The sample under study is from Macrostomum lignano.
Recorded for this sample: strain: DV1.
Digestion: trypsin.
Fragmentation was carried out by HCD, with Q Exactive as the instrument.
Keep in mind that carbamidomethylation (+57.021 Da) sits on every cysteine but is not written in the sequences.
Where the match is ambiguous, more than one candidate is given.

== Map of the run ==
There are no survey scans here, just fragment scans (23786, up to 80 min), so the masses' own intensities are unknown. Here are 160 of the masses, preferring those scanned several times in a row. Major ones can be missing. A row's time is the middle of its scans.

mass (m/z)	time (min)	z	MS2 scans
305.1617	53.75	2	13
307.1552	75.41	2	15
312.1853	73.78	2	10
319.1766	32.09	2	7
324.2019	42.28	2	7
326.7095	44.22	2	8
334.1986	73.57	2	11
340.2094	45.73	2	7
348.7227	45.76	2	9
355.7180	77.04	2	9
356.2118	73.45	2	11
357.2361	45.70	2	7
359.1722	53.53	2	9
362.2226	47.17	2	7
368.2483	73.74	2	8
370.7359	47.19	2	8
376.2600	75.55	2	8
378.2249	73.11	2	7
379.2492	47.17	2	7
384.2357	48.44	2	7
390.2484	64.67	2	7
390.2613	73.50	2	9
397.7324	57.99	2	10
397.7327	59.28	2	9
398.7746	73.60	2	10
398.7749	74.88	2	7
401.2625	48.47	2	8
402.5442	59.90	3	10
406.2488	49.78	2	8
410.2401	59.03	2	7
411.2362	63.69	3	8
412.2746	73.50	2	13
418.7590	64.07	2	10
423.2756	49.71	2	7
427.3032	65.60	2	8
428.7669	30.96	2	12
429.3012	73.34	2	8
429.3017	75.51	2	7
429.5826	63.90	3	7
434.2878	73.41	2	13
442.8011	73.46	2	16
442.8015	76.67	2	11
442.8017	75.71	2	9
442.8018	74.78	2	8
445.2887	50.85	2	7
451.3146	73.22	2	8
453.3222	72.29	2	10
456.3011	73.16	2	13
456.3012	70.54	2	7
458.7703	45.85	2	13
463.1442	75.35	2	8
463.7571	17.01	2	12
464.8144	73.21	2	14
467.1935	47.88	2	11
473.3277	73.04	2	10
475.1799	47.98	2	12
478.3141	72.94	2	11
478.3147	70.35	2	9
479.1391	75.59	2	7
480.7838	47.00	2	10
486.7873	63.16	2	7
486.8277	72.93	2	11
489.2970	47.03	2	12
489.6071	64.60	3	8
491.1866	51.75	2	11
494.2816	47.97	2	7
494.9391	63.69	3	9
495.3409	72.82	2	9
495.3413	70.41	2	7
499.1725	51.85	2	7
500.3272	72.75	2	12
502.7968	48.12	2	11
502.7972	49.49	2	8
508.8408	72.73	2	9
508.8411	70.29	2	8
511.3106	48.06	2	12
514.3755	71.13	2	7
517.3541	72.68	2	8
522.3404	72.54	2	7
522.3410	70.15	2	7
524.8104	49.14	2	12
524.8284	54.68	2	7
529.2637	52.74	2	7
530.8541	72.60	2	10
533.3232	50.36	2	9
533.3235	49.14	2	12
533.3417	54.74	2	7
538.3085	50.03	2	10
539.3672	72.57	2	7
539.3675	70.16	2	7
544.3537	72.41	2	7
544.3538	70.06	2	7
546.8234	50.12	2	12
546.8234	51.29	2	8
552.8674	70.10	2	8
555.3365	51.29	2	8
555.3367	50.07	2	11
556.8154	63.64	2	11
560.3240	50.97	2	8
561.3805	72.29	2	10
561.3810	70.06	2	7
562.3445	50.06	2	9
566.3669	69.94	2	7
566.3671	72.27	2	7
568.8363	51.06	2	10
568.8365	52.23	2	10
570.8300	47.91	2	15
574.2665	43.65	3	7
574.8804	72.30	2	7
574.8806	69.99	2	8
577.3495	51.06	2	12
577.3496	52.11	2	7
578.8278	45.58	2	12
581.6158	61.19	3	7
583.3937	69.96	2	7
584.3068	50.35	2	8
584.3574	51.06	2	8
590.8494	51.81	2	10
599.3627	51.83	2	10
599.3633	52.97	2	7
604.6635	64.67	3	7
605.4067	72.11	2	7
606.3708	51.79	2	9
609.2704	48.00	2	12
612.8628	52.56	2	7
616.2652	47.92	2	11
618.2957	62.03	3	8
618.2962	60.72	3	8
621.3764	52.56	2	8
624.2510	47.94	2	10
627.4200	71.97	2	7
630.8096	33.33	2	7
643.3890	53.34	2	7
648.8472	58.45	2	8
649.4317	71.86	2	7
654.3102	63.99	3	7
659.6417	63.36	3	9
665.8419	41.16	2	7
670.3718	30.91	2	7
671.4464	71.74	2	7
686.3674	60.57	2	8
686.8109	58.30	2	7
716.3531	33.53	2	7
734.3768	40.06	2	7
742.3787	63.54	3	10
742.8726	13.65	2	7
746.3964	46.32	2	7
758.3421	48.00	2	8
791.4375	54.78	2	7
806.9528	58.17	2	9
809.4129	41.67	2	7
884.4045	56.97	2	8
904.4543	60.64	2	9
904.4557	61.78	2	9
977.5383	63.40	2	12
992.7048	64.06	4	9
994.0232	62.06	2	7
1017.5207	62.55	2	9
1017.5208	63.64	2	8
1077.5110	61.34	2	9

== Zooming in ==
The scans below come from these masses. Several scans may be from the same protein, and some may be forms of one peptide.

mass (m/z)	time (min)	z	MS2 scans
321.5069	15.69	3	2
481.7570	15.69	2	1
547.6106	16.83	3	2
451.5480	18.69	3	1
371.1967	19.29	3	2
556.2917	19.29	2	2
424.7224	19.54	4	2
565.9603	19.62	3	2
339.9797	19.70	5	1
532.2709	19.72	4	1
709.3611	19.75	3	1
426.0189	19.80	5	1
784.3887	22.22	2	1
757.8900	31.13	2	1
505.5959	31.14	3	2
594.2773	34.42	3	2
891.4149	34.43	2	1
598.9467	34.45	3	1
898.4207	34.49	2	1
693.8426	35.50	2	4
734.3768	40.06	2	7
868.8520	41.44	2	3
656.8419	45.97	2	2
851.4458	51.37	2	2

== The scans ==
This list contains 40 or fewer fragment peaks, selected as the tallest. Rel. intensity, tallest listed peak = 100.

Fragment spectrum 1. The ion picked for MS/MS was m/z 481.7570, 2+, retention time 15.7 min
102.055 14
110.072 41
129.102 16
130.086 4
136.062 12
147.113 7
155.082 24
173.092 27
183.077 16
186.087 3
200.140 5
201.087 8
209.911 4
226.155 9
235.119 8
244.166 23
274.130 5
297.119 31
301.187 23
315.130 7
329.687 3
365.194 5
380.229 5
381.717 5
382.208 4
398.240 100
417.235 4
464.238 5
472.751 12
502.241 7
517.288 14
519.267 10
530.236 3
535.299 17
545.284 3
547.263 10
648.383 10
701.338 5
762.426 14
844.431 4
Assignments: y1 +K = 147.113, y2 +P = 244.166, y3 +G = 301.187, y4 +P = 398.240, y5 +H = 535.299, y6 +L = 648.383, y7 +N = 762.426, y7²⁺ = 381.717, y8²⁺ +A = 417.235, b2 +EA = 201.087, b3 +N = 315.130, y1-H2O = 129.102, y1-NH3 = 130.086, y2-H2O = 226.155, y4-H2O = 380.229, b2-H2O = 183.077, b3-H2O = 297.119, b5-H2O = 547.263, b7-H2O = 701.338, a1 = 102.055, a2 = 173.092, precursor-H2O²⁺ = 472.751, int PG = 155.082, int AN = 186.087, int HP = 235.119, int NLH = 365.194, immonium H = 110.072
Possible identities:
1. EANLHPGPK, confident, 99%

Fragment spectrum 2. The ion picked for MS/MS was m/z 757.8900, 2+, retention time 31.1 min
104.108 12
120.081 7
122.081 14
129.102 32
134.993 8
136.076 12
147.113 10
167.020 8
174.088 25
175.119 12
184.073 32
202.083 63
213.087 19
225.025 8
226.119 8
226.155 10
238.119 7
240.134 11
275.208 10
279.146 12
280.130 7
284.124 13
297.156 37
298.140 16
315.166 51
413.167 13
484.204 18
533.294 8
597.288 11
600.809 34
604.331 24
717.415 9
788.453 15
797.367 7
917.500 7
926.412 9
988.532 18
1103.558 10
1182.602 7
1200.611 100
Assignments: y1 +K = 147.113, y2 +K = 275.208, y4 +EE = 533.294, y5 +A = 604.331, y6 +I = 717.415, y7 +A = 788.453, y8 +E = 917.500, y9 +A = 988.532, y10 +D = 1103.558, y11 +P = 1200.611, y11²⁺ = 600.809, b2 +NS = 202.083, b3 +L = 315.166, y1-H2O = 129.102, y11-H2O = 1182.602, b2-H2O = 184.073, b3-H2O = 297.156, b3-NH3 = 298.140, a2 = 174.088, int PD = 213.087, int PDA = 284.124, int PDAE = 413.167, int PDAEA = 484.204, int PDAEAI = 597.288
Possible identities:
1. NSLPDAEAIAEEKK, confident, 99%

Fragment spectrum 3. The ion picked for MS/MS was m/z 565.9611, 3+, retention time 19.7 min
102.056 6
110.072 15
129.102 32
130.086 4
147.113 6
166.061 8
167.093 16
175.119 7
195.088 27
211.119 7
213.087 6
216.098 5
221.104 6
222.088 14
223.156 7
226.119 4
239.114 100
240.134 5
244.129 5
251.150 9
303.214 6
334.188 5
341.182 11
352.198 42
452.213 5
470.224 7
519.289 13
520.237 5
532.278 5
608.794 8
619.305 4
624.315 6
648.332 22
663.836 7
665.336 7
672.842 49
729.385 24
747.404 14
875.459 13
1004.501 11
Assignments: y1 +K = 147.113, y2 +R = 303.214, y4 +SE = 519.289, y5 +E = 648.332, y6 +V = 747.404, y7 +Q = 875.459, y8 +E = 1004.501, y10²⁺ +DK = 624.315, y11²⁺ +P = 672.842, y12²⁺ +L = 729.385, y13³⁺ +H = 532.278, b2 +TH = 239.114, b3 +L = 352.198, y1-H2O = 129.102, y1-NH3 = 130.086, y11-H2O²⁺ = 663.836, b2-H2O = 221.104, b3-H2O = 334.188, a2 = 211.119, int PD = 213.087, int HL-CO = 223.156, int DK = 244.129, int HL = 251.150, int PDK = 341.182, int PDKE = 470.224, immonium E = 102.056, immonium H = 110.072
Possible identities:
1. THLPDKEQVESERK, confident, 99%

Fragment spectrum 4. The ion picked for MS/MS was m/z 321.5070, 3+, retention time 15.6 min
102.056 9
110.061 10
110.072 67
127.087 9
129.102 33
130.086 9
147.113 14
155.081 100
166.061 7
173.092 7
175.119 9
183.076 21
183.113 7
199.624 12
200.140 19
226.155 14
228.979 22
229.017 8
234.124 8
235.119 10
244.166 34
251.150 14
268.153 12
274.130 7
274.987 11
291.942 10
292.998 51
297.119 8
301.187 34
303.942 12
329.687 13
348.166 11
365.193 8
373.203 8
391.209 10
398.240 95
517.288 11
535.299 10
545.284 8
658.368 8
Same neutral mass as scan 1, at another charge and at about the same time. Recurring here: scan 1's y1, y2, y3, y4 and y5.
Assignments: y1 +K = 147.113, y2 +P = 244.166, y3 +G = 301.187, y4 +P = 398.240, y4²⁺ = 199.624, y5 +H = 535.299, y5²⁺ = 268.153, y1-H2O = 129.102, y1-NH3 = 130.086, y2-H2O = 226.155, y7-NH3²⁺ = 373.203, b2-H2O = 183.076, b3-H2O = 297.119, a1 = 102.056, a2 = 173.092, int PG-CO = 127.087, int PG = 155.081, int HP = 235.119, int LH = 251.150, int NLH = 365.193, immonium H = 110.072
Possible identities:
1. EANLHPGPK, confident, 99%

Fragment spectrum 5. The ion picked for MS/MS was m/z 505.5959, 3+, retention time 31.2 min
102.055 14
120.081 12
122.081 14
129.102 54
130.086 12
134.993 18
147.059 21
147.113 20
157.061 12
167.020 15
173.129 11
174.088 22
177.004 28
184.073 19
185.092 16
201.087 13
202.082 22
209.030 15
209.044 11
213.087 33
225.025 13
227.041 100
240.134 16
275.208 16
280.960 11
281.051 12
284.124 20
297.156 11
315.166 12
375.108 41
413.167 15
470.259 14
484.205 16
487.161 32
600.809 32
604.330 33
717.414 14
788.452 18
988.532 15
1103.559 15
The same neutral mass as scan 2, in a different charge state and at about the same time. Recurring here: scan 2's y1, y2, y5, y6, y7, y9, y10 and y11²⁺.
Assignments: y1 +K = 147.113, y2 +K = 275.208, y5 +AEE = 604.330, y6 +I = 717.414, y7 +A = 788.452, y9 +AE = 988.532, y10 +D = 1103.559, y11²⁺ +P = 600.809, b2 +NS = 202.082, b3 +L = 315.166, y1-H2O = 129.102, y1-NH3 = 130.086, b2-H2O = 184.073, b3-H2O = 297.156, a2 = 174.088, int PDA = 284.124, int PDAE = 413.167, int PDAEA = 484.205, immonium E = 102.055
Possible identities:
1. NSLPDAEAIAEEKK, confident, 99%

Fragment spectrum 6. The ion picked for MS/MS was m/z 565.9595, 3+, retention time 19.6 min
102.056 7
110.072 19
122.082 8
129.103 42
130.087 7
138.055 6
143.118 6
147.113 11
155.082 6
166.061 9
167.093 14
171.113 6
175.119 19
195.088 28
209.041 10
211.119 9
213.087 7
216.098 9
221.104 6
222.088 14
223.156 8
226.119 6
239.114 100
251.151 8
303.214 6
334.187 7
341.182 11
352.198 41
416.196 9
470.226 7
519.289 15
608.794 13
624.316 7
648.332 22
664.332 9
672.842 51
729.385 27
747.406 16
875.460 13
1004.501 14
Same precursor as scan 3 and at about the same time. The peaks in common include scan 3's y4, y5, y6, y7, y8, y10²⁺, y11²⁺ and y12²⁺.
Assignments: y1 +K = 147.113, y2 +R = 303.214, y4 +SE = 519.289, y5 +E = 648.332, y6 +V = 747.406, y7 +Q = 875.460, y8 +E = 1004.501, y10²⁺ +DK = 624.316, y11²⁺ +P = 672.842, y12²⁺ +L = 729.385, b2 +TH = 239.114, b3 +L = 352.198, y1-H2O = 129.103, y1-NH3 = 130.087, y11-NH3²⁺ = 664.332, b2-H2O = 221.104, b3-H2O = 334.187, a2 = 211.119, int PD = 213.087, int HL-CO = 223.156, int HL = 251.151, int PDK = 341.182, int PDKE = 470.226, immonium E = 102.056, immonium H = 110.072
Possible identities:
1. THLPDKEQVESERK, confident, 99%

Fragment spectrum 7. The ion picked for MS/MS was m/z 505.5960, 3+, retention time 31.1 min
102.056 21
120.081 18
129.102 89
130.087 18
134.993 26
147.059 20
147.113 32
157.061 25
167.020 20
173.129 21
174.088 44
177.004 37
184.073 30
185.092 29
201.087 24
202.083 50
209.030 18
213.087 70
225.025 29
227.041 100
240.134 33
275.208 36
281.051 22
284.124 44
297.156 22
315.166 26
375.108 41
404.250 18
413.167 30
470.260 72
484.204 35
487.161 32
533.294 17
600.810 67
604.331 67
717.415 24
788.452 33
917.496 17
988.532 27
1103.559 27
The same precursor as scan 5 and at about the same time. The peaks in common include that scan's y1, y2, y5, y6, y7, y9, y10 and y11²⁺.
Assignments: y1 +K = 147.113, y2 +K = 275.208, y3 +E = 404.250, y4 +E = 533.294, y5 +A = 604.331, y6 +I = 717.415, y7 +A = 788.452, y8 +E = 917.496, y9 +A = 988.532, y10 +D = 1103.559, y11²⁺ +P = 600.810, b2 +NS = 202.083, b3 +L = 315.166, y1-H2O = 129.102, y1-NH3 = 130.087, b2-H2O = 184.073, b3-H2O = 297.156, a2 = 174.088, int PDA = 284.124, int PDAE = 413.167, int PDAEA = 484.204, immonium E = 102.056
Possible identities:
1. NSLPDAEAIAEEKK, confident, 99%

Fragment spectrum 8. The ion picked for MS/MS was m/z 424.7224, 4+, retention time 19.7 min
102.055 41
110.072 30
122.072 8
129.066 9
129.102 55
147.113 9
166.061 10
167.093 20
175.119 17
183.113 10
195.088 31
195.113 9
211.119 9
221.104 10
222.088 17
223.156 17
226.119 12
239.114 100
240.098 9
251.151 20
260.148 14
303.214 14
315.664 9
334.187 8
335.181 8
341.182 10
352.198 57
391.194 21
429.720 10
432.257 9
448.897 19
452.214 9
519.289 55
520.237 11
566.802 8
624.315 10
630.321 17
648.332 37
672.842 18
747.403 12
Same neutral mass as scan 3, at another charge and at about the same time. Recurring here: that scan's b3, y1, y2, y4, y5, y6, y10²⁺ and y11²⁺.
Assignments: y1 +K = 147.113, y2 +R = 303.214, y3 +E = 432.257, y4 +S = 519.289, y4²⁺ = 260.148, y5 +E = 648.332, y6 +V = 747.403, y9²⁺ +KEQ = 566.802, y10²⁺ +D = 624.315, y11²⁺ +P = 672.842, y11³⁺ = 448.897, b2 +TH = 239.114, b3 +L = 352.198, y1-H2O = 129.102, y5-H2O = 630.321, y5-H2O²⁺ = 315.664, y7-NH3²⁺ = 429.720, b2-H2O = 221.104, b3-H2O = 334.187, a2 = 211.119, int HL-CO = 223.156, int HL = 251.151, int PDK = 341.182, immonium E = 102.055, immonium H = 110.072
Possible identities:
1. THLPDKEQVESERK, confident, 99%

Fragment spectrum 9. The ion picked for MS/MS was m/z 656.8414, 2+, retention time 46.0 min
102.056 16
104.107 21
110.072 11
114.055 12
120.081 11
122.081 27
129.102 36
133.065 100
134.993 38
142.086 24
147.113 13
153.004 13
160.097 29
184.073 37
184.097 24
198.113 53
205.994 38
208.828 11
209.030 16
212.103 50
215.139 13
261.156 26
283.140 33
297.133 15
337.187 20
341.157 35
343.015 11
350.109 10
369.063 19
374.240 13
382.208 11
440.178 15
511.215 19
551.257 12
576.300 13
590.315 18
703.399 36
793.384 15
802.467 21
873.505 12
Assignments: y1 +K = 147.113, y2 +N = 261.156, y3 +I = 374.240, y5 +TD = 590.315, y6 +L = 703.399, y7 +V = 802.467, y8 +A = 873.505, b1 +(ac)-A = 114.055, b4 +DPN = 440.178, b5 +A = 511.215, y1-H2O = 129.102
Possible identities:
1. (ac)-ADPNAVLTDINK, confident, 99%

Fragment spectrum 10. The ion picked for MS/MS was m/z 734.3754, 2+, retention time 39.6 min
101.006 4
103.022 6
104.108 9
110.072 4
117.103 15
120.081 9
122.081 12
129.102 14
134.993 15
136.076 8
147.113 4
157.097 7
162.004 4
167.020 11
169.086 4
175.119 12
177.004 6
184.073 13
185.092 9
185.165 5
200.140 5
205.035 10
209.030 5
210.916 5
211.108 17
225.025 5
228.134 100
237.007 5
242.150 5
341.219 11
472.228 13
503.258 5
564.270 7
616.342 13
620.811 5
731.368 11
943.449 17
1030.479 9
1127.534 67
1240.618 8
Assignments: y1 +R = 175.119, y4 +AQE = 503.258, y5 +I = 616.342, y6 +D = 731.368, y8 +PD = 943.449, y8²⁺ = 472.228, y9 +S = 1030.479, y10 +P = 1127.534, y10²⁺ = 564.270, y11 +L = 1240.618, y11²⁺ = 620.811, b2 +VQ = 228.134, b3 +L = 341.219, b2-NH3 = 211.108, a2 = 200.140, int PS-CO = 157.097, int PS = 185.092, int QL = 242.150
Possible identities:
1. VQLPSPDDIAQER, confident, 99%

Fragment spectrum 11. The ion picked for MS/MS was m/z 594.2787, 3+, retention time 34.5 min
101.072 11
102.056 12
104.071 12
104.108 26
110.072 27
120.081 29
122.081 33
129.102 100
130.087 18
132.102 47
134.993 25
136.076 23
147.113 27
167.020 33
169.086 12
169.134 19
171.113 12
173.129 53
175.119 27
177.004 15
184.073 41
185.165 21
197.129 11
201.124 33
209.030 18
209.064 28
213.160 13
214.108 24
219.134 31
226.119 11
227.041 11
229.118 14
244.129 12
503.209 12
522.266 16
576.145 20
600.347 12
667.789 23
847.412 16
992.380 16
Assignments: y1 +I = 132.102, y2 +S = 219.134, b5 = 503.209, b10 = 992.380, b13²⁺ +KVD = 667.789, y2-H2O = 201.124
Possible identities:
1. SGDKDSDTADKVDIDSI, probable, 90%

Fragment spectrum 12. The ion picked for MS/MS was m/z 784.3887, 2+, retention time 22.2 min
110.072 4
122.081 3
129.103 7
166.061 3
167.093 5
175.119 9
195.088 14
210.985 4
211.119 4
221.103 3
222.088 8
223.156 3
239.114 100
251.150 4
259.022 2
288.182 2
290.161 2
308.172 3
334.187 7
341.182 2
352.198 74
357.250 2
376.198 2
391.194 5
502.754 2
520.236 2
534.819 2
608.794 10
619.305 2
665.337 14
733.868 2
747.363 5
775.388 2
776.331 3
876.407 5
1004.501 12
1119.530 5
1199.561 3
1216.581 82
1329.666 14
Relative to scan 6, this peptide measures about 128.09 Da lighter. The peaks in common include scan 6's b2 and b3. Shifted by that mass: that scan's y2 to 175.119 (y1 here), y4 to 391.194 (y3 here), y5 to 520.236 (y4 here), y6 to 619.305 (y5 here), y7 to 747.363 (y6 here).
Assignments: y1 +R = 175.119, y3 +SE = 391.194, y4 +E = 520.236, y5 +V = 619.305, y6 +Q = 747.363, y7 +E = 876.407, y8 +K = 1004.501, y8²⁺ = 502.754, y9 +D = 1119.530, y10 +P = 1216.581, y10²⁺ = 608.794, y11 +L = 1329.666, y11²⁺ = 665.337, y12²⁺ +H = 733.868, b2 +TH = 239.114, b3 +L = 352.198, y10-NH3 = 1199.561, b2-H2O = 221.103, b3-H2O = 334.187, a2 = 211.119, precursor-H2O²⁺ = 775.388, int HL-CO = 223.156, int HL = 251.150, int PDK = 341.182, immonium H = 110.072
Possible identities:
1. THLPDKEQVESER, confident, 99%

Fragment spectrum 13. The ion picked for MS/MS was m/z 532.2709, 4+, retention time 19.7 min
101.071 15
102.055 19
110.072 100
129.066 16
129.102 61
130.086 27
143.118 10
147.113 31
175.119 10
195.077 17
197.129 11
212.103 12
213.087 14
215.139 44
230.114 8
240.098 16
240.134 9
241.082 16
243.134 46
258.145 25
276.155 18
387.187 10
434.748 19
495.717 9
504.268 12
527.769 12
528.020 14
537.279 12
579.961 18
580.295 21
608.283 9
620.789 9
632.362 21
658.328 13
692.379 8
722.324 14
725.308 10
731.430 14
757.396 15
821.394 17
Assignments: y1 +K = 147.113, y2 +E = 276.155, y4 +VE = 504.268, y5 +K = 632.362, y6 +V = 731.430, y7²⁺ +H = 434.748, y11²⁺ = 692.379, y1-H2O = 129.102, y1-NH3 = 130.086, y2-H2O = 258.145, y3-H2O = 387.187, b2-H2O = 240.098, b2-NH3 = 241.082, b6-H2O = 725.308, b8-H2O²⁺ = 495.717, b10-H2O²⁺ = 620.789, a1 = 101.071, a2 = 230.114, precursor-H2O⁴⁺ = 527.769, precursor-NH3⁴⁺ = 528.020, int EI-CO = 215.139, int EI = 243.134, immonium E = 102.055, immonium H = 110.072
Possible identities:
1. QEIEQDHQLHHVKVEEK, probable, 90%

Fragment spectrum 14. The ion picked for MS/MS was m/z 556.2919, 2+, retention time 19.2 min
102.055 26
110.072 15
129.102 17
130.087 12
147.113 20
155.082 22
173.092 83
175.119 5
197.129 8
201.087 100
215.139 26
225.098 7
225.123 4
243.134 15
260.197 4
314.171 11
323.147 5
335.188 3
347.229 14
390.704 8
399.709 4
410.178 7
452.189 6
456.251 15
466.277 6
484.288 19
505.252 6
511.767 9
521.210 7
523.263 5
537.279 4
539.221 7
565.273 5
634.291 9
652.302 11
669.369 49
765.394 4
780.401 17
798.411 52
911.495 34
Assignments: y1 +K = 147.113, y2 +L = 260.197, y3 +S = 347.229, y4 +H = 484.288, y6 +GQ = 669.369, y6²⁺ = 335.188, y7 +E = 798.411, y7²⁺ = 399.709, y8 +I = 911.495, y8²⁺ = 456.251, b2 +AE = 201.087, b3 +I = 314.171, y1-H2O = 129.102, y1-NH3 = 130.087, y4-H2O = 466.277, y7-H2O = 780.401, y7-H2O²⁺ = 390.704, y9-H2O²⁺ = 511.767, a2 = 173.092, int EI-CO = 215.139, int HS = 225.098, int EI-H2O = 225.123, int EI = 243.134, int GQH = 323.147, int GQHS = 410.178, int EGQH = 452.189, immonium E = 102.055, immonium H = 110.072
Possible identities:
1. AEIEGQHSLK, confident, 99%

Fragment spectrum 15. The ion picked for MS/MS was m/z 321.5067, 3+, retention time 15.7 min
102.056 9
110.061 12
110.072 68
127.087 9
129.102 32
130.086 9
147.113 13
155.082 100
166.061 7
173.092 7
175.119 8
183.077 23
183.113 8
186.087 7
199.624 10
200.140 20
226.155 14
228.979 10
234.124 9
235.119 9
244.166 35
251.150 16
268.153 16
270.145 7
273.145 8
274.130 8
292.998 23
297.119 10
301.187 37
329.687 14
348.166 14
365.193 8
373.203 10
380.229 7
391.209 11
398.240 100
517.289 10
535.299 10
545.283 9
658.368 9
Same precursor as scan 4 and at about the same time. Shared peaks include that scan's y1, y2, y3, y4, y4²⁺, y5 and y5²⁺.
Assignments: y1 +K = 147.113, y2 +P = 244.166, y3 +G = 301.187, y4 +P = 398.240, y4²⁺ = 199.624, y5 +H = 535.299, y5²⁺ = 268.153, y1-H2O = 129.102, y1-NH3 = 130.086, y2-H2O = 226.155, y4-H2O = 380.229, y7-NH3²⁺ = 373.203, b2-H2O = 183.077, b3-H2O = 297.119, a1 = 102.056, a2 = 173.092, int PG-CO = 127.087, int PG = 155.082, int AN = 186.087, int HP = 235.119, int LH = 251.150, int NLH = 365.193, immonium H = 110.072
Possible identities:
1. EANLHPGPK, confident, 99%

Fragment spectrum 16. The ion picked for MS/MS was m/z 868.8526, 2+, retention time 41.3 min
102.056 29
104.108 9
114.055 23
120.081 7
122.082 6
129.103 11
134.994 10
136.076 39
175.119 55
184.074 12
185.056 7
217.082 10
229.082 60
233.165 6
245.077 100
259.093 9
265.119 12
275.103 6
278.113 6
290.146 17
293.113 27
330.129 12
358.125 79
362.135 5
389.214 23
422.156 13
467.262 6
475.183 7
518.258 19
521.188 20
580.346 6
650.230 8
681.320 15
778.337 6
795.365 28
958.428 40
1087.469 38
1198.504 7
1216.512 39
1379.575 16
Assignments: y1 +R = 175.119, y2 +D = 290.146, y3 +V = 389.214, y4 +E = 518.258, y5 +Y = 681.320, y6 +N = 795.365, y7 +Y = 958.428, y8 +E = 1087.469, y9 +E = 1216.512, y10 +Y = 1379.575, b1 +(ac)-A = 114.055, b2 +D = 229.082, b3 +E = 358.125, b4 +Y = 521.188, b5 +E = 650.230, y6-NH3 = 778.337, y9-H2O = 1198.504, a3 = 330.129, int DE-CO = 217.082, int DE = 245.077, int EE = 259.093, int EY-CO = 265.119, int EY-H2O = 275.103, int YN = 278.113, int EY = 293.113, int EYE = 422.156, immonium E = 102.056, immonium Y = 136.076
Possible identities:
1. (ac)-ADEYEEYNYEVDR, confident, 99%

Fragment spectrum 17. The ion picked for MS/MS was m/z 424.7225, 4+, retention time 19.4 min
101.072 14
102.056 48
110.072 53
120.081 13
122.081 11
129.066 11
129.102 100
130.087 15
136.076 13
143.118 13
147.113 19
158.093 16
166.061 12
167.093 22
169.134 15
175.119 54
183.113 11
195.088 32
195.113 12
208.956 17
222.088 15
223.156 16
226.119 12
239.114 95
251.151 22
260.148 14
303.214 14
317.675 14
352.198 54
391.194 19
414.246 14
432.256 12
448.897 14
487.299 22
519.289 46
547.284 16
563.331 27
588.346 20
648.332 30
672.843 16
Same precursor as scan 8 and at about the same time. Shared peaks include scan 8's y1, y2, y3, y4, y4²⁺, y5, y11²⁺ and y11³⁺.
Assignments: y1 +K = 147.113, y2 +R = 303.214, y3 +E = 432.256, y4 +S = 519.289, y4²⁺ = 260.148, y5 +E = 648.332, y11²⁺ = 672.843, y11³⁺ = 448.897, b2 +TH = 239.114, b3 +L = 352.198, y1-H2O = 129.102, y1-NH3 = 130.087, y3-H2O = 414.246, immonium Q = 101.072, immonium E = 102.056, immonium H = 110.072
Possible identities:
1. THLPDKEQVESERK, confident, 99%

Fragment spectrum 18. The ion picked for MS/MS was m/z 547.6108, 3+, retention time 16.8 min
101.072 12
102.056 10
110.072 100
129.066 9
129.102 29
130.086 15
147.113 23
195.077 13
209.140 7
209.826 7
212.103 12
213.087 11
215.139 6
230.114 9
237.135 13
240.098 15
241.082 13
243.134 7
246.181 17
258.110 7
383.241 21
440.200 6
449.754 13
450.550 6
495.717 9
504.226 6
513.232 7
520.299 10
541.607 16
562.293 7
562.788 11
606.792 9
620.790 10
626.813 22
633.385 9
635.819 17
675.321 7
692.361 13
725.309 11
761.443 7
Against scan 13, the neutral mass is about 485.24 Da lighter. The peaks in common include that scan's y1. Shifted by that mass, divided by the ion's charge: that scan's y6 to 246.181 (y2 here), y11²⁺ to 449.754 (y7²⁺ here).
Assignments: y1 +K = 147.113, y2 +V = 246.181, y3 +H = 383.241, y4 +H = 520.299, y5 +L = 633.385, y6 +Q = 761.443, y7²⁺ +H = 449.754, y10²⁺ +EQD = 635.819, y11²⁺ +I = 692.361, b2 +QE = 258.110, y1-H2O = 129.102, y1-NH3 = 130.086, y9-H2O²⁺ = 562.293, y9-NH3²⁺ = 562.788, y10-H2O²⁺ = 626.813, b2-H2O = 240.098, b2-NH3 = 241.082, b6-H2O = 725.309, b8-H2O²⁺ = 495.717, b10-H2O²⁺ = 620.790, a1 = 101.072, a2 = 230.114, precursor-H2O³⁺ = 541.607, int HV-CO = 209.140, int EI-CO = 215.139, int HV = 237.135, int EI = 243.134, immonium E = 102.056, immonium H = 110.072
Possible identities:
1. QEIEQDHQLHHVK, confident, 99%

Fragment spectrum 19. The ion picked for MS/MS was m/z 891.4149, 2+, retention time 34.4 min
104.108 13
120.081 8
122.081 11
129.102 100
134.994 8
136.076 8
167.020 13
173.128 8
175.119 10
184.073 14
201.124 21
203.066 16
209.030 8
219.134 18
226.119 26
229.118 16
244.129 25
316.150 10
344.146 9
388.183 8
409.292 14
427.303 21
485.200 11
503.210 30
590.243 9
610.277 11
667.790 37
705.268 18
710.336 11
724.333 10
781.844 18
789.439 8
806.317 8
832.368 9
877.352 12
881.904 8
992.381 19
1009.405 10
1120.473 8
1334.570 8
Assignments: y2 +SI = 219.134, y7 = 789.439, b4 = 388.183, b5 +D = 503.210, b6 +S = 590.243, b7 +D = 705.268, b8 +T = 806.317, b9 +A = 877.352, b10 +D = 992.381, b11 +K = 1120.473, b12²⁺ +V = 610.277, b13 +D = 1334.570, b13²⁺ = 667.790, b14²⁺ +I = 724.333, b15²⁺ +D = 781.844, y2-H2O = 201.124, y3-H2O = 316.150, b5-H2O = 485.200, precursor-H2O²⁺ = 881.904, int DS = 203.066, int DI = 229.118, int DK = 244.129, int DID = 344.146
Possible identities:
1. SGDKDSDTADKVDIDSI as its M+1 isotope, confident, 99%

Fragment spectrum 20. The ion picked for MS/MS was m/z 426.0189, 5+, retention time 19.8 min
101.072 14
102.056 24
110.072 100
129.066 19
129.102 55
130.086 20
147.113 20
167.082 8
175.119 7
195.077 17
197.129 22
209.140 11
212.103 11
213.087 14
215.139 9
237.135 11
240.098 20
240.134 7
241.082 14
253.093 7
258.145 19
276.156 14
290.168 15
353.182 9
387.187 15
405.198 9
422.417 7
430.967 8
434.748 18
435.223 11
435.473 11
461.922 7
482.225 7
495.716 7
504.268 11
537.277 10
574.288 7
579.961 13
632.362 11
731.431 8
The same neutral mass as scan 13, in a different charge state and at about the same time. The peaks in common include that scan's y1, y2, y4, y5, y6 and y7²⁺.
Assignments: y1 +K = 147.113, y2 +E = 276.156, y3 +E = 405.198, y4 +V = 504.268, y5 +K = 632.362, y6 +V = 731.431, y7²⁺ +H = 434.748, y7³⁺ = 290.168, y11³⁺ = 461.922, y1-H2O = 129.102, y1-NH3 = 130.086, y2-H2O = 258.145, y3-H2O = 387.187, b2-H2O = 240.098, b2-NH3 = 241.082, b3-H2O = 353.182, b4-H2O = 482.225, b8-H2O²⁺ = 495.716, a1 = 101.072, precursor-H2O⁵⁺ = 422.417, int HV-CO = 209.140, int HV = 237.135, int DH = 253.093, immonium E = 102.056, immonium H = 110.072
Possible identities:
1. QEIEQDHQLHHVKVEEK, confident, 99%

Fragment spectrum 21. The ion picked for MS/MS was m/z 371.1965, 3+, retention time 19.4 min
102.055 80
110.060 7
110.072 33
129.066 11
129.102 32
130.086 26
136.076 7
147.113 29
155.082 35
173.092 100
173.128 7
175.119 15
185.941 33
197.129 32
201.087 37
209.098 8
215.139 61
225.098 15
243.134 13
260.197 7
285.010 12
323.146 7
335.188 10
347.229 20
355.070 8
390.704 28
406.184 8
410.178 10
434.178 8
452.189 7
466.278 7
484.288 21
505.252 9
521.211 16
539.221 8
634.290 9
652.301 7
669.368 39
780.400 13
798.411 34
The same neutral mass as scan 14, at another charge and at about the same time. Shared peaks include scan 14's b2, y1, y2, y3, y4, y6, y6²⁺ and y7.
Assignments: y1 +K = 147.113, y2 +L = 260.197, y3 +S = 347.229, y4 +H = 484.288, y6 +GQ = 669.368, y6²⁺ = 335.188, y7 +E = 798.411, b2 +AE = 201.087, y1-H2O = 129.102, y1-NH3 = 130.086, y4-H2O = 466.278, y7-H2O = 780.400, y7-H2O²⁺ = 390.704, a2 = 173.092, int EI-CO = 215.139, int HS = 225.098, int EI = 243.134, int GQH = 323.146, int GQHS = 410.178, int EGQH = 452.189, immonium E = 102.055, immonium H = 110.072
Possible identities:
1. AEIEGQHSLK, confident, 99%

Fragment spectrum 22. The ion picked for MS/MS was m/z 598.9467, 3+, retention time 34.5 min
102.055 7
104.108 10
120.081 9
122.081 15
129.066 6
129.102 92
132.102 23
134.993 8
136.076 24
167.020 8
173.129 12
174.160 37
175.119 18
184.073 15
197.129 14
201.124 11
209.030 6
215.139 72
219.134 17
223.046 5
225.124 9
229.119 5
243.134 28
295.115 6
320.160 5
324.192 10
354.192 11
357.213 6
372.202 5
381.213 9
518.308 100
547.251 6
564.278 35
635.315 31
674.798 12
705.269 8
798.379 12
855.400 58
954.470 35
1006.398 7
Assignments: y1 +I = 132.102, y2 +S = 219.134, b7 = 705.269, b10 +TAE = 1006.398, b13²⁺ +KVD = 674.798, y2-H2O = 201.124, immonium E = 102.055
Possible identities:
1. SGDKDSDTAEKVDIDSI, probable, 90%
Likely interfering peptide: EIVGYAPYER/2 at m/z 598.80, with y1 = 175.119, b2 = 243.134, y4 = 564.278, y5 = 635.315, y6 = 798.379, y7 = 855.400, y8 = 954.470

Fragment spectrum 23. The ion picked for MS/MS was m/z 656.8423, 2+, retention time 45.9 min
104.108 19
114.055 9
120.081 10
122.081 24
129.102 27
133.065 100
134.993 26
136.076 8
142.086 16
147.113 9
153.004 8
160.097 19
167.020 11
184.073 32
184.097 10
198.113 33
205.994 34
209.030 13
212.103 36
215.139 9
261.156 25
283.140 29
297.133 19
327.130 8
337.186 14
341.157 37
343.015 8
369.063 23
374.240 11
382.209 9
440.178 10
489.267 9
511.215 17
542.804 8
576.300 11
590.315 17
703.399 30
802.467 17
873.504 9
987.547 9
Same precursor as scan 9 and at about the same time. Shared peaks include that scan's b5, y1, y2, y3, y5, y6, y7 and y8.
Assignments: y1 +K = 147.113, y2 +N = 261.156, y3 +I = 374.240, y4 +D = 489.267, y5 +T = 590.315, y6 +L = 703.399, y7 +V = 802.467, y8 +A = 873.504, y9 +N = 987.547, y10²⁺ +P = 542.804, b1 +(ac)-A = 114.055, b4 +DPN = 440.178, b5 +A = 511.215, y1-H2O = 129.102, int PNA = 283.140, int DPN = 327.130, int PNAV = 382.209
Possible identities:
1. (ac)-ADPNAVLTDINK, confident, 99%

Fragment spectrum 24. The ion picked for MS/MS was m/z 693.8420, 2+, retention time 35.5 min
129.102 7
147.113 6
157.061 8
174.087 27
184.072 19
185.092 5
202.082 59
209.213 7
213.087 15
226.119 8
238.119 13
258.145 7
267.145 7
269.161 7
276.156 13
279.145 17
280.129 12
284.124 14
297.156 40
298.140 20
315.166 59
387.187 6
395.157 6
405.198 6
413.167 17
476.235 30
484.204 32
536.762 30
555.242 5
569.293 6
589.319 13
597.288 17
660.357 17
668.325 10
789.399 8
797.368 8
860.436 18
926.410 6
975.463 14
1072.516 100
Compared with scan 2, this peptide measures about 128.10 Da lighter. The peaks in common include that scan's b2, b3 and y1. Moved by the same mass: scan 2's y4 to 405.198 (y3 here), y5 to 476.235 (y4 here), y6 to 589.319 (y5 here), y7 to 660.357 (y6 here), y8 to 789.399 (y7 here).
Assignments: y1 +K = 147.113, y2 +E = 276.156, y3 +E = 405.198, y4 +A = 476.235, y5 +I = 589.319, y6 +A = 660.357, y7 +E = 789.399, y8 +A = 860.436, y9 +D = 975.463, y10 +P = 1072.516, y10²⁺ = 536.762, b2 +NS = 202.082, b3 +L = 315.166, y1-H2O = 129.102, y2-H2O = 258.145, y3-H2O = 387.187, b2-H2O = 184.072, b3-H2O = 297.156, b3-NH3 = 298.140, a2 = 174.087, int PD-CO = 185.092, int PD = 213.087, int PDA = 284.124, int PDAE = 413.167, int PDAEA = 484.204, int PDAEAI = 597.288
Possible identities:
1. NSLPDAEAIAEEK, confident, 99%

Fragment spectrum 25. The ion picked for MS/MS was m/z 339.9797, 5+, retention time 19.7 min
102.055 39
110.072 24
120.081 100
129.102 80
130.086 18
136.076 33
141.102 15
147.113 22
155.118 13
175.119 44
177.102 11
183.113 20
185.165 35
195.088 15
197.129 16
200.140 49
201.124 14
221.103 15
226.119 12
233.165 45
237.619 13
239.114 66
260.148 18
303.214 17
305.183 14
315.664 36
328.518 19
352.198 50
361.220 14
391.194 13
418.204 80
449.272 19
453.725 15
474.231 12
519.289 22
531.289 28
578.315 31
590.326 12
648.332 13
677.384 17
Same neutral mass as scan 3, at another charge and at about the same time. The peaks in common include scan 3's b2, b3, y1, y2, y4 and y5.
Assignments: y1 +K = 147.113, y2 +R = 303.214, y4 +SE = 519.289, y4²⁺ = 260.148, y5 +E = 648.332, b2 +TH = 239.114, b3 +L = 352.198, y1-H2O = 129.102, y1-NH3 = 130.086, y5-H2O²⁺ = 315.664, b2-H2O = 221.103, immonium E = 102.055, immonium H = 110.072
Possible identities:
1. THLPDKEQVESERK, probable, 90%

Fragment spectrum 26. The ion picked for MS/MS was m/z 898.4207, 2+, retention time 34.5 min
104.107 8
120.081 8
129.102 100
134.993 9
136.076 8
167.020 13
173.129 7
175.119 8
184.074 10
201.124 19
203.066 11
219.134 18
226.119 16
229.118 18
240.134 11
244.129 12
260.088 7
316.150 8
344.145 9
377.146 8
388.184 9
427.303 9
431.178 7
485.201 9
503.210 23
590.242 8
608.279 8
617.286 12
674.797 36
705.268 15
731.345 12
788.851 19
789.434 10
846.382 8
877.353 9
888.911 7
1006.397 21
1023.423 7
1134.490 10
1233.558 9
Assignments: y2 +SI = 219.134, y7 = 789.434, b3 +SGD = 260.088, b4 +K = 388.184, b5 +D = 503.210, b6 +S = 590.242, b7 +D = 705.268, b9 +TA = 877.353, b10 +E = 1006.397, b11 +K = 1134.490, b12 +V = 1233.558, b12²⁺ = 617.286, b13²⁺ +D = 674.797, b14²⁺ +I = 731.345, b15²⁺ +D = 788.851, y2-H2O = 201.124, y3-H2O = 316.150, b5-H2O = 485.201, b12-H2O²⁺ = 608.279, precursor-H2O²⁺ = 888.911, int DS = 203.066, int DI = 229.118, int DK = 244.129, int DID = 344.145, int DIDS = 431.178
Possible identities:
1. SGDKDSDTAEKVDIDSI as its M+1 isotope, confident, 99%

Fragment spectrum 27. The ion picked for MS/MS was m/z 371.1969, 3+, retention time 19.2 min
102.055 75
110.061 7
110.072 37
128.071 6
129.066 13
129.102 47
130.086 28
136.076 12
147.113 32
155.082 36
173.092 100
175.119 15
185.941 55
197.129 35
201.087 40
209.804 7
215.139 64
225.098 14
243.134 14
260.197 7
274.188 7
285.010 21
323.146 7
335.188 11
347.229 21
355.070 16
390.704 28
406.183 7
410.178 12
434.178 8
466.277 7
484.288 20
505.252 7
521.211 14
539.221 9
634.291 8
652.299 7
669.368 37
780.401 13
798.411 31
Same neutral mass as scan 14, in a different charge state and at about the same time. Shared peaks include that scan's b2, y1, y2, y3, y4, y6, y6²⁺ and y7.
Assignments: y1 +K = 147.113, y2 +L = 260.197, y3 +S = 347.229, y4 +H = 484.288, y6 +GQ = 669.368, y6²⁺ = 335.188, y7 +E = 798.411, b2 +AE = 201.087, y1-H2O = 129.102, y1-NH3 = 130.086, y4-H2O = 466.277, y7-H2O = 780.401, y7-H2O²⁺ = 390.704, a2 = 173.092, int EI-CO = 215.139, int HS = 225.098, int EI = 243.134, int GQH = 323.146, int GQHS = 410.178, immonium E = 102.055, immonium H = 110.072
Possible identities:
1. AEIEGQHSLK, confident, 99%

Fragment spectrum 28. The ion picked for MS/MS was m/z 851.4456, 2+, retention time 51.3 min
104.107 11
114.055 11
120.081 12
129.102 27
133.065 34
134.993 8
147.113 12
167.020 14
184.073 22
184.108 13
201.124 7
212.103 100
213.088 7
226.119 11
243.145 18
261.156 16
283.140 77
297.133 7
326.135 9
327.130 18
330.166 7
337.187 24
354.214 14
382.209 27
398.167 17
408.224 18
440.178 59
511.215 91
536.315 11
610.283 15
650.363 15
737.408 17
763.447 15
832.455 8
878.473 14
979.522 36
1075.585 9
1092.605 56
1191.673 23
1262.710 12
Against scan 23, the neutral mass is about 389.21 Da heavier. The peaks in common include scan 23's b1, b4, b5, y1 and y2. Shifted by that mass: that scan's y3 to 763.447 (y6 here), y4 to 878.473 (y7 here), y5 to 979.522 (y8 here), y6 to 1092.605 (y9 here), y7 to 1191.673 (y10 here).
Assignments: y1 +K = 147.113, y2 +N = 261.156, y3 +F = 408.224, y4 +K = 536.315, y5 +N = 650.363, y6 +I = 763.447, y7 +D = 878.473, y8 +T = 979.522, y9 +L = 1092.605, y10 +V = 1191.673, y11 +A = 1262.710, y13²⁺ +PN = 737.408, b1 +(ac)-A = 114.055, b3 +DP = 326.135, b4 +N = 440.178, b5 +A = 511.215, b6 +V = 610.283, y1-H2O = 129.102, y2-H2O = 243.145, y9-NH3 = 1075.585, int PN-CO = 184.108, int PN = 212.103, int DP = 213.088, int PNA = 283.140, int DPN = 327.130, int LTD = 330.166, int PNAV = 382.209, int DPNA = 398.167, immonium F = 120.081
Possible identities:
1. (ac)-ADPNAVLTDINKFNK, confident, 99%

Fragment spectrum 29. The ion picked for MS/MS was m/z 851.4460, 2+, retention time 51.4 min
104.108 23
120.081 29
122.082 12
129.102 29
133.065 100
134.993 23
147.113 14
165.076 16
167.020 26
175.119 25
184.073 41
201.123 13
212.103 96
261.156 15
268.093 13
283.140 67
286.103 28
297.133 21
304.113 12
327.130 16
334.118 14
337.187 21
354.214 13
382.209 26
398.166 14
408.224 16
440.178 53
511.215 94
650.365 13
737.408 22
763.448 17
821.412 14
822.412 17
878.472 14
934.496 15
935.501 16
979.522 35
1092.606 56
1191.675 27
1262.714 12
Same precursor as scan 28 and at about the same time. Recurring here: scan 28's y5, y6, y7, y8, y9, y10, y11 and y13²⁺.
Assignments: y1 +K = 147.113, y2 +N = 261.156, y3 +F = 408.224, y5 +NK = 650.365, y6 +I = 763.448, y7 +D = 878.472, y8 +T = 979.522, y9 +L = 1092.606, y10 +V = 1191.675, y11 +A = 1262.714, y13²⁺ +PN = 737.408, b4 = 440.178, b5 +A = 511.215, y1-H2O = 129.102, int PNA = 283.140, int DPN = 327.130, int PNAV = 382.209, int DPNA = 398.166, immonium F = 120.081
Possible identities:
1. (ac)-ADPNAVLTDINKFNK, confident, 99%

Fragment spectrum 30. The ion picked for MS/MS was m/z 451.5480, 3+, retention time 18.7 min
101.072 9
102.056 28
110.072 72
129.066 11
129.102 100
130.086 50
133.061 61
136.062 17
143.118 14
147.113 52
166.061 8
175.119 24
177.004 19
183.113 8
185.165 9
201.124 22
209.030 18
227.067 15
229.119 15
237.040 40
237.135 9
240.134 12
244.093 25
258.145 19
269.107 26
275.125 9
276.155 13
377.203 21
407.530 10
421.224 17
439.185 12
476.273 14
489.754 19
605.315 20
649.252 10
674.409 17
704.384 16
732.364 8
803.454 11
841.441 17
Assignments: y1 +K = 147.113, y2 +E = 276.155, y3 +T = 377.203, y4 +V = 476.273, y5 +E = 605.315, y6 +V = 704.384, y7 +H = 841.441, y7²⁺ = 421.224, y8²⁺ +H = 489.754, b2 +DQ = 244.093, b5 +MHH = 649.252, b7²⁺ +VE = 439.185, y1-H2O = 129.102, y1-NH3 = 130.086, y2-H2O = 258.145, b2-NH3 = 227.067, int VT-H2O = 183.113, int VT = 201.124, int VE = 229.119, int HV = 237.135, int MH = 269.107, int HH = 275.125, immonium Q = 101.072, immonium E = 102.056, immonium H = 110.072
Possible identities:
1. DQMHHVEVTEK, confident, 99%

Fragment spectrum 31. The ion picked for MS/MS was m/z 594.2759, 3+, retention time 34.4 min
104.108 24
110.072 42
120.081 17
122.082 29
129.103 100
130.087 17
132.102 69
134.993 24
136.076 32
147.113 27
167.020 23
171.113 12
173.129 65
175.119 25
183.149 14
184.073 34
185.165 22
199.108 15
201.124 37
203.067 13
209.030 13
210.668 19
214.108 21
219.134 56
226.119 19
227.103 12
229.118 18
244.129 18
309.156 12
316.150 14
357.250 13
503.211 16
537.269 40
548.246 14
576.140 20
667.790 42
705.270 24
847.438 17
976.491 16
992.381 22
The same precursor as scan 11 and at about the same time. Shared peaks include scan 11's b5, b10, b13²⁺, y1 and y2.
Assignments: y1 +I = 132.102, y2 +S = 219.134, b5 = 503.211, b7 +SD = 705.270, b10 +TAD = 992.381, b13²⁺ +KVD = 667.790, y2-H2O = 201.124, y3-H2O = 316.150
Possible identities:
1. SGDKDSDTADKVDIDSI, probable, 90%

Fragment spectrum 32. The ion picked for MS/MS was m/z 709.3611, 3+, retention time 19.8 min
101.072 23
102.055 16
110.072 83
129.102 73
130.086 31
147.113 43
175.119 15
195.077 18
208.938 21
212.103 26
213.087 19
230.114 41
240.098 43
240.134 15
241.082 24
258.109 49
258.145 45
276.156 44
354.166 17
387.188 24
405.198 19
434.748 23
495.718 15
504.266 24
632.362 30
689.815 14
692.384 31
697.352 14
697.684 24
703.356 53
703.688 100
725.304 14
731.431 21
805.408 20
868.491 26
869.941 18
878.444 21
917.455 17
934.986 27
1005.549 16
The same neutral mass as scan 20, in a different charge state and at about the same time. The peaks in common include that scan's y1, y2, y3, y4, y5, y6 and y7²⁺.
Assignments: y1 +K = 147.113, y2 +E = 276.156, y3 +E = 405.198, y4 +V = 504.266, y5 +K = 632.362, y6 +V = 731.431, y7 +H = 868.491, y7²⁺ = 434.748, y8 +H = 1005.549, y11²⁺ +HQL = 692.384, y14²⁺ +EQD = 878.444, y15²⁺ +I = 934.986, b2 +QE = 258.109, y1-H2O = 129.102, y1-NH3 = 130.086, y2-H2O = 258.145, y3-H2O = 387.188, y13-NH3²⁺ = 805.408, b2-H2O = 240.098, b2-NH3 = 241.082, b3-NH3 = 354.166, b6-H2O = 725.304, b8-H2O²⁺ = 495.718, b11-NH3²⁺ = 689.815, b15-NH3²⁺ = 917.455, a1 = 101.072, a2 = 230.114, precursor-H2O³⁺ = 703.356, precursor-NH3³⁺ = 703.688, immonium E = 102.055, immonium H = 110.072
Possible identities:
1. QEIEQDHQLHHVKVEEK, confident, 99%

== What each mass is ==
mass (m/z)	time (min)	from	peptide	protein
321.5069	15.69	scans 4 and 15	EANLHPGPK	Uncharacterized protein (A0A267GX35)
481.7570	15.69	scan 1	EANLHPGPK	Uncharacterized protein (A0A267GX35)
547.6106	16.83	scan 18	QEIEQDHQLHHVK	Thymosin beta (A0A267EH22)
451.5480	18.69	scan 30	DQMHHVEVTEK	Thymosin beta (A0A267EH22)
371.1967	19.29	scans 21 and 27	AEIEGQHSLK	Thymosin beta (A0A267EH22)
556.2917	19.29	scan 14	AEIEGQHSLK	Thymosin beta (A0A267EH22)
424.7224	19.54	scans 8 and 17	THLPDKEQVESERK	Thymosin beta (A0A267EH22)
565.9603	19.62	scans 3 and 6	THLPDKEQVESERK	Thymosin beta (A0A267EH22)
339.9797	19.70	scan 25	THLPDKEQVESERK	Thymosin beta (A0A267EH22)
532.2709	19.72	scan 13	QEIEQDHQLHHVKVEEK	Thymosin beta (A0A267EH22)
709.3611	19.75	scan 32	QEIEQDHQLHHVKVEEK	Thymosin beta (A0A267EH22)
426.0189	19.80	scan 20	QEIEQDHQLHHVKVEEK	Thymosin beta (A0A267EH22)
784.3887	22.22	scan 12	THLPDKEQVESER	Thymosin beta (A0A267EH22)
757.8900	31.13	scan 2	NSLPDAEAIAEEKK	Thymosin beta (A0A267EH22)
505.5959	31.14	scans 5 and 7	NSLPDAEAIAEEKK	Thymosin beta (A0A267EH22)
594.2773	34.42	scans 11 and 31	SGDKDSDTADKVDIDSI	a variant or close relative of Uncharacterized protein (A0A267GX35)
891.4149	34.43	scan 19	SGDKDSDTADKVDIDSI as its M+1 isotope	a variant or close relative of Uncharacterized protein (A0A267GX35)
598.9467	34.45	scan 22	SGDKDSDTAEKVDIDSI	Uncharacterized protein (A0A267GX35)
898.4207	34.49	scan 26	SGDKDSDTAEKVDIDSI as its M+1 isotope	Uncharacterized protein (A0A267GX35)
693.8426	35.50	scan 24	NSLPDAEAIAEEK	Thymosin beta (A0A267EH22)
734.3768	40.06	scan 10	VQLPSPDDIAQER	Thymosin beta (A0A267EH22)
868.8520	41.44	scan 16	(ac)-ADEYEEYNYEVDR	Uncharacterized protein (A0A267GX35)
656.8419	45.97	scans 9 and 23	(ac)-ADPNAVLTDINK	Thymosin beta (A0A267EH22)
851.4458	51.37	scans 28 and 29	(ac)-ADPNAVLTDINKFNK	Thymosin beta (A0A267EH22)

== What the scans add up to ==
- Scans 1, 4, 11, 15, 16, 19, 22, 26 and 31: 4 peptides of Uncharacterized protein (BOX15_Mlig000833g2, A0A267GX35) or of its close relatives.
- Scans 2, 3, 5, 6, 7, 8, 9, 10, 12, 13, 14, 17, 18, 20, 21, 23, 24, 25, 27, 28, 29, 30 and 32: 11 peptides of Thymosin beta (BOX15_Mlig018236g1, A0A267EH22). These scans cover residues 2-41, 47-76, 83-92 and 100-113 of its 118 residues.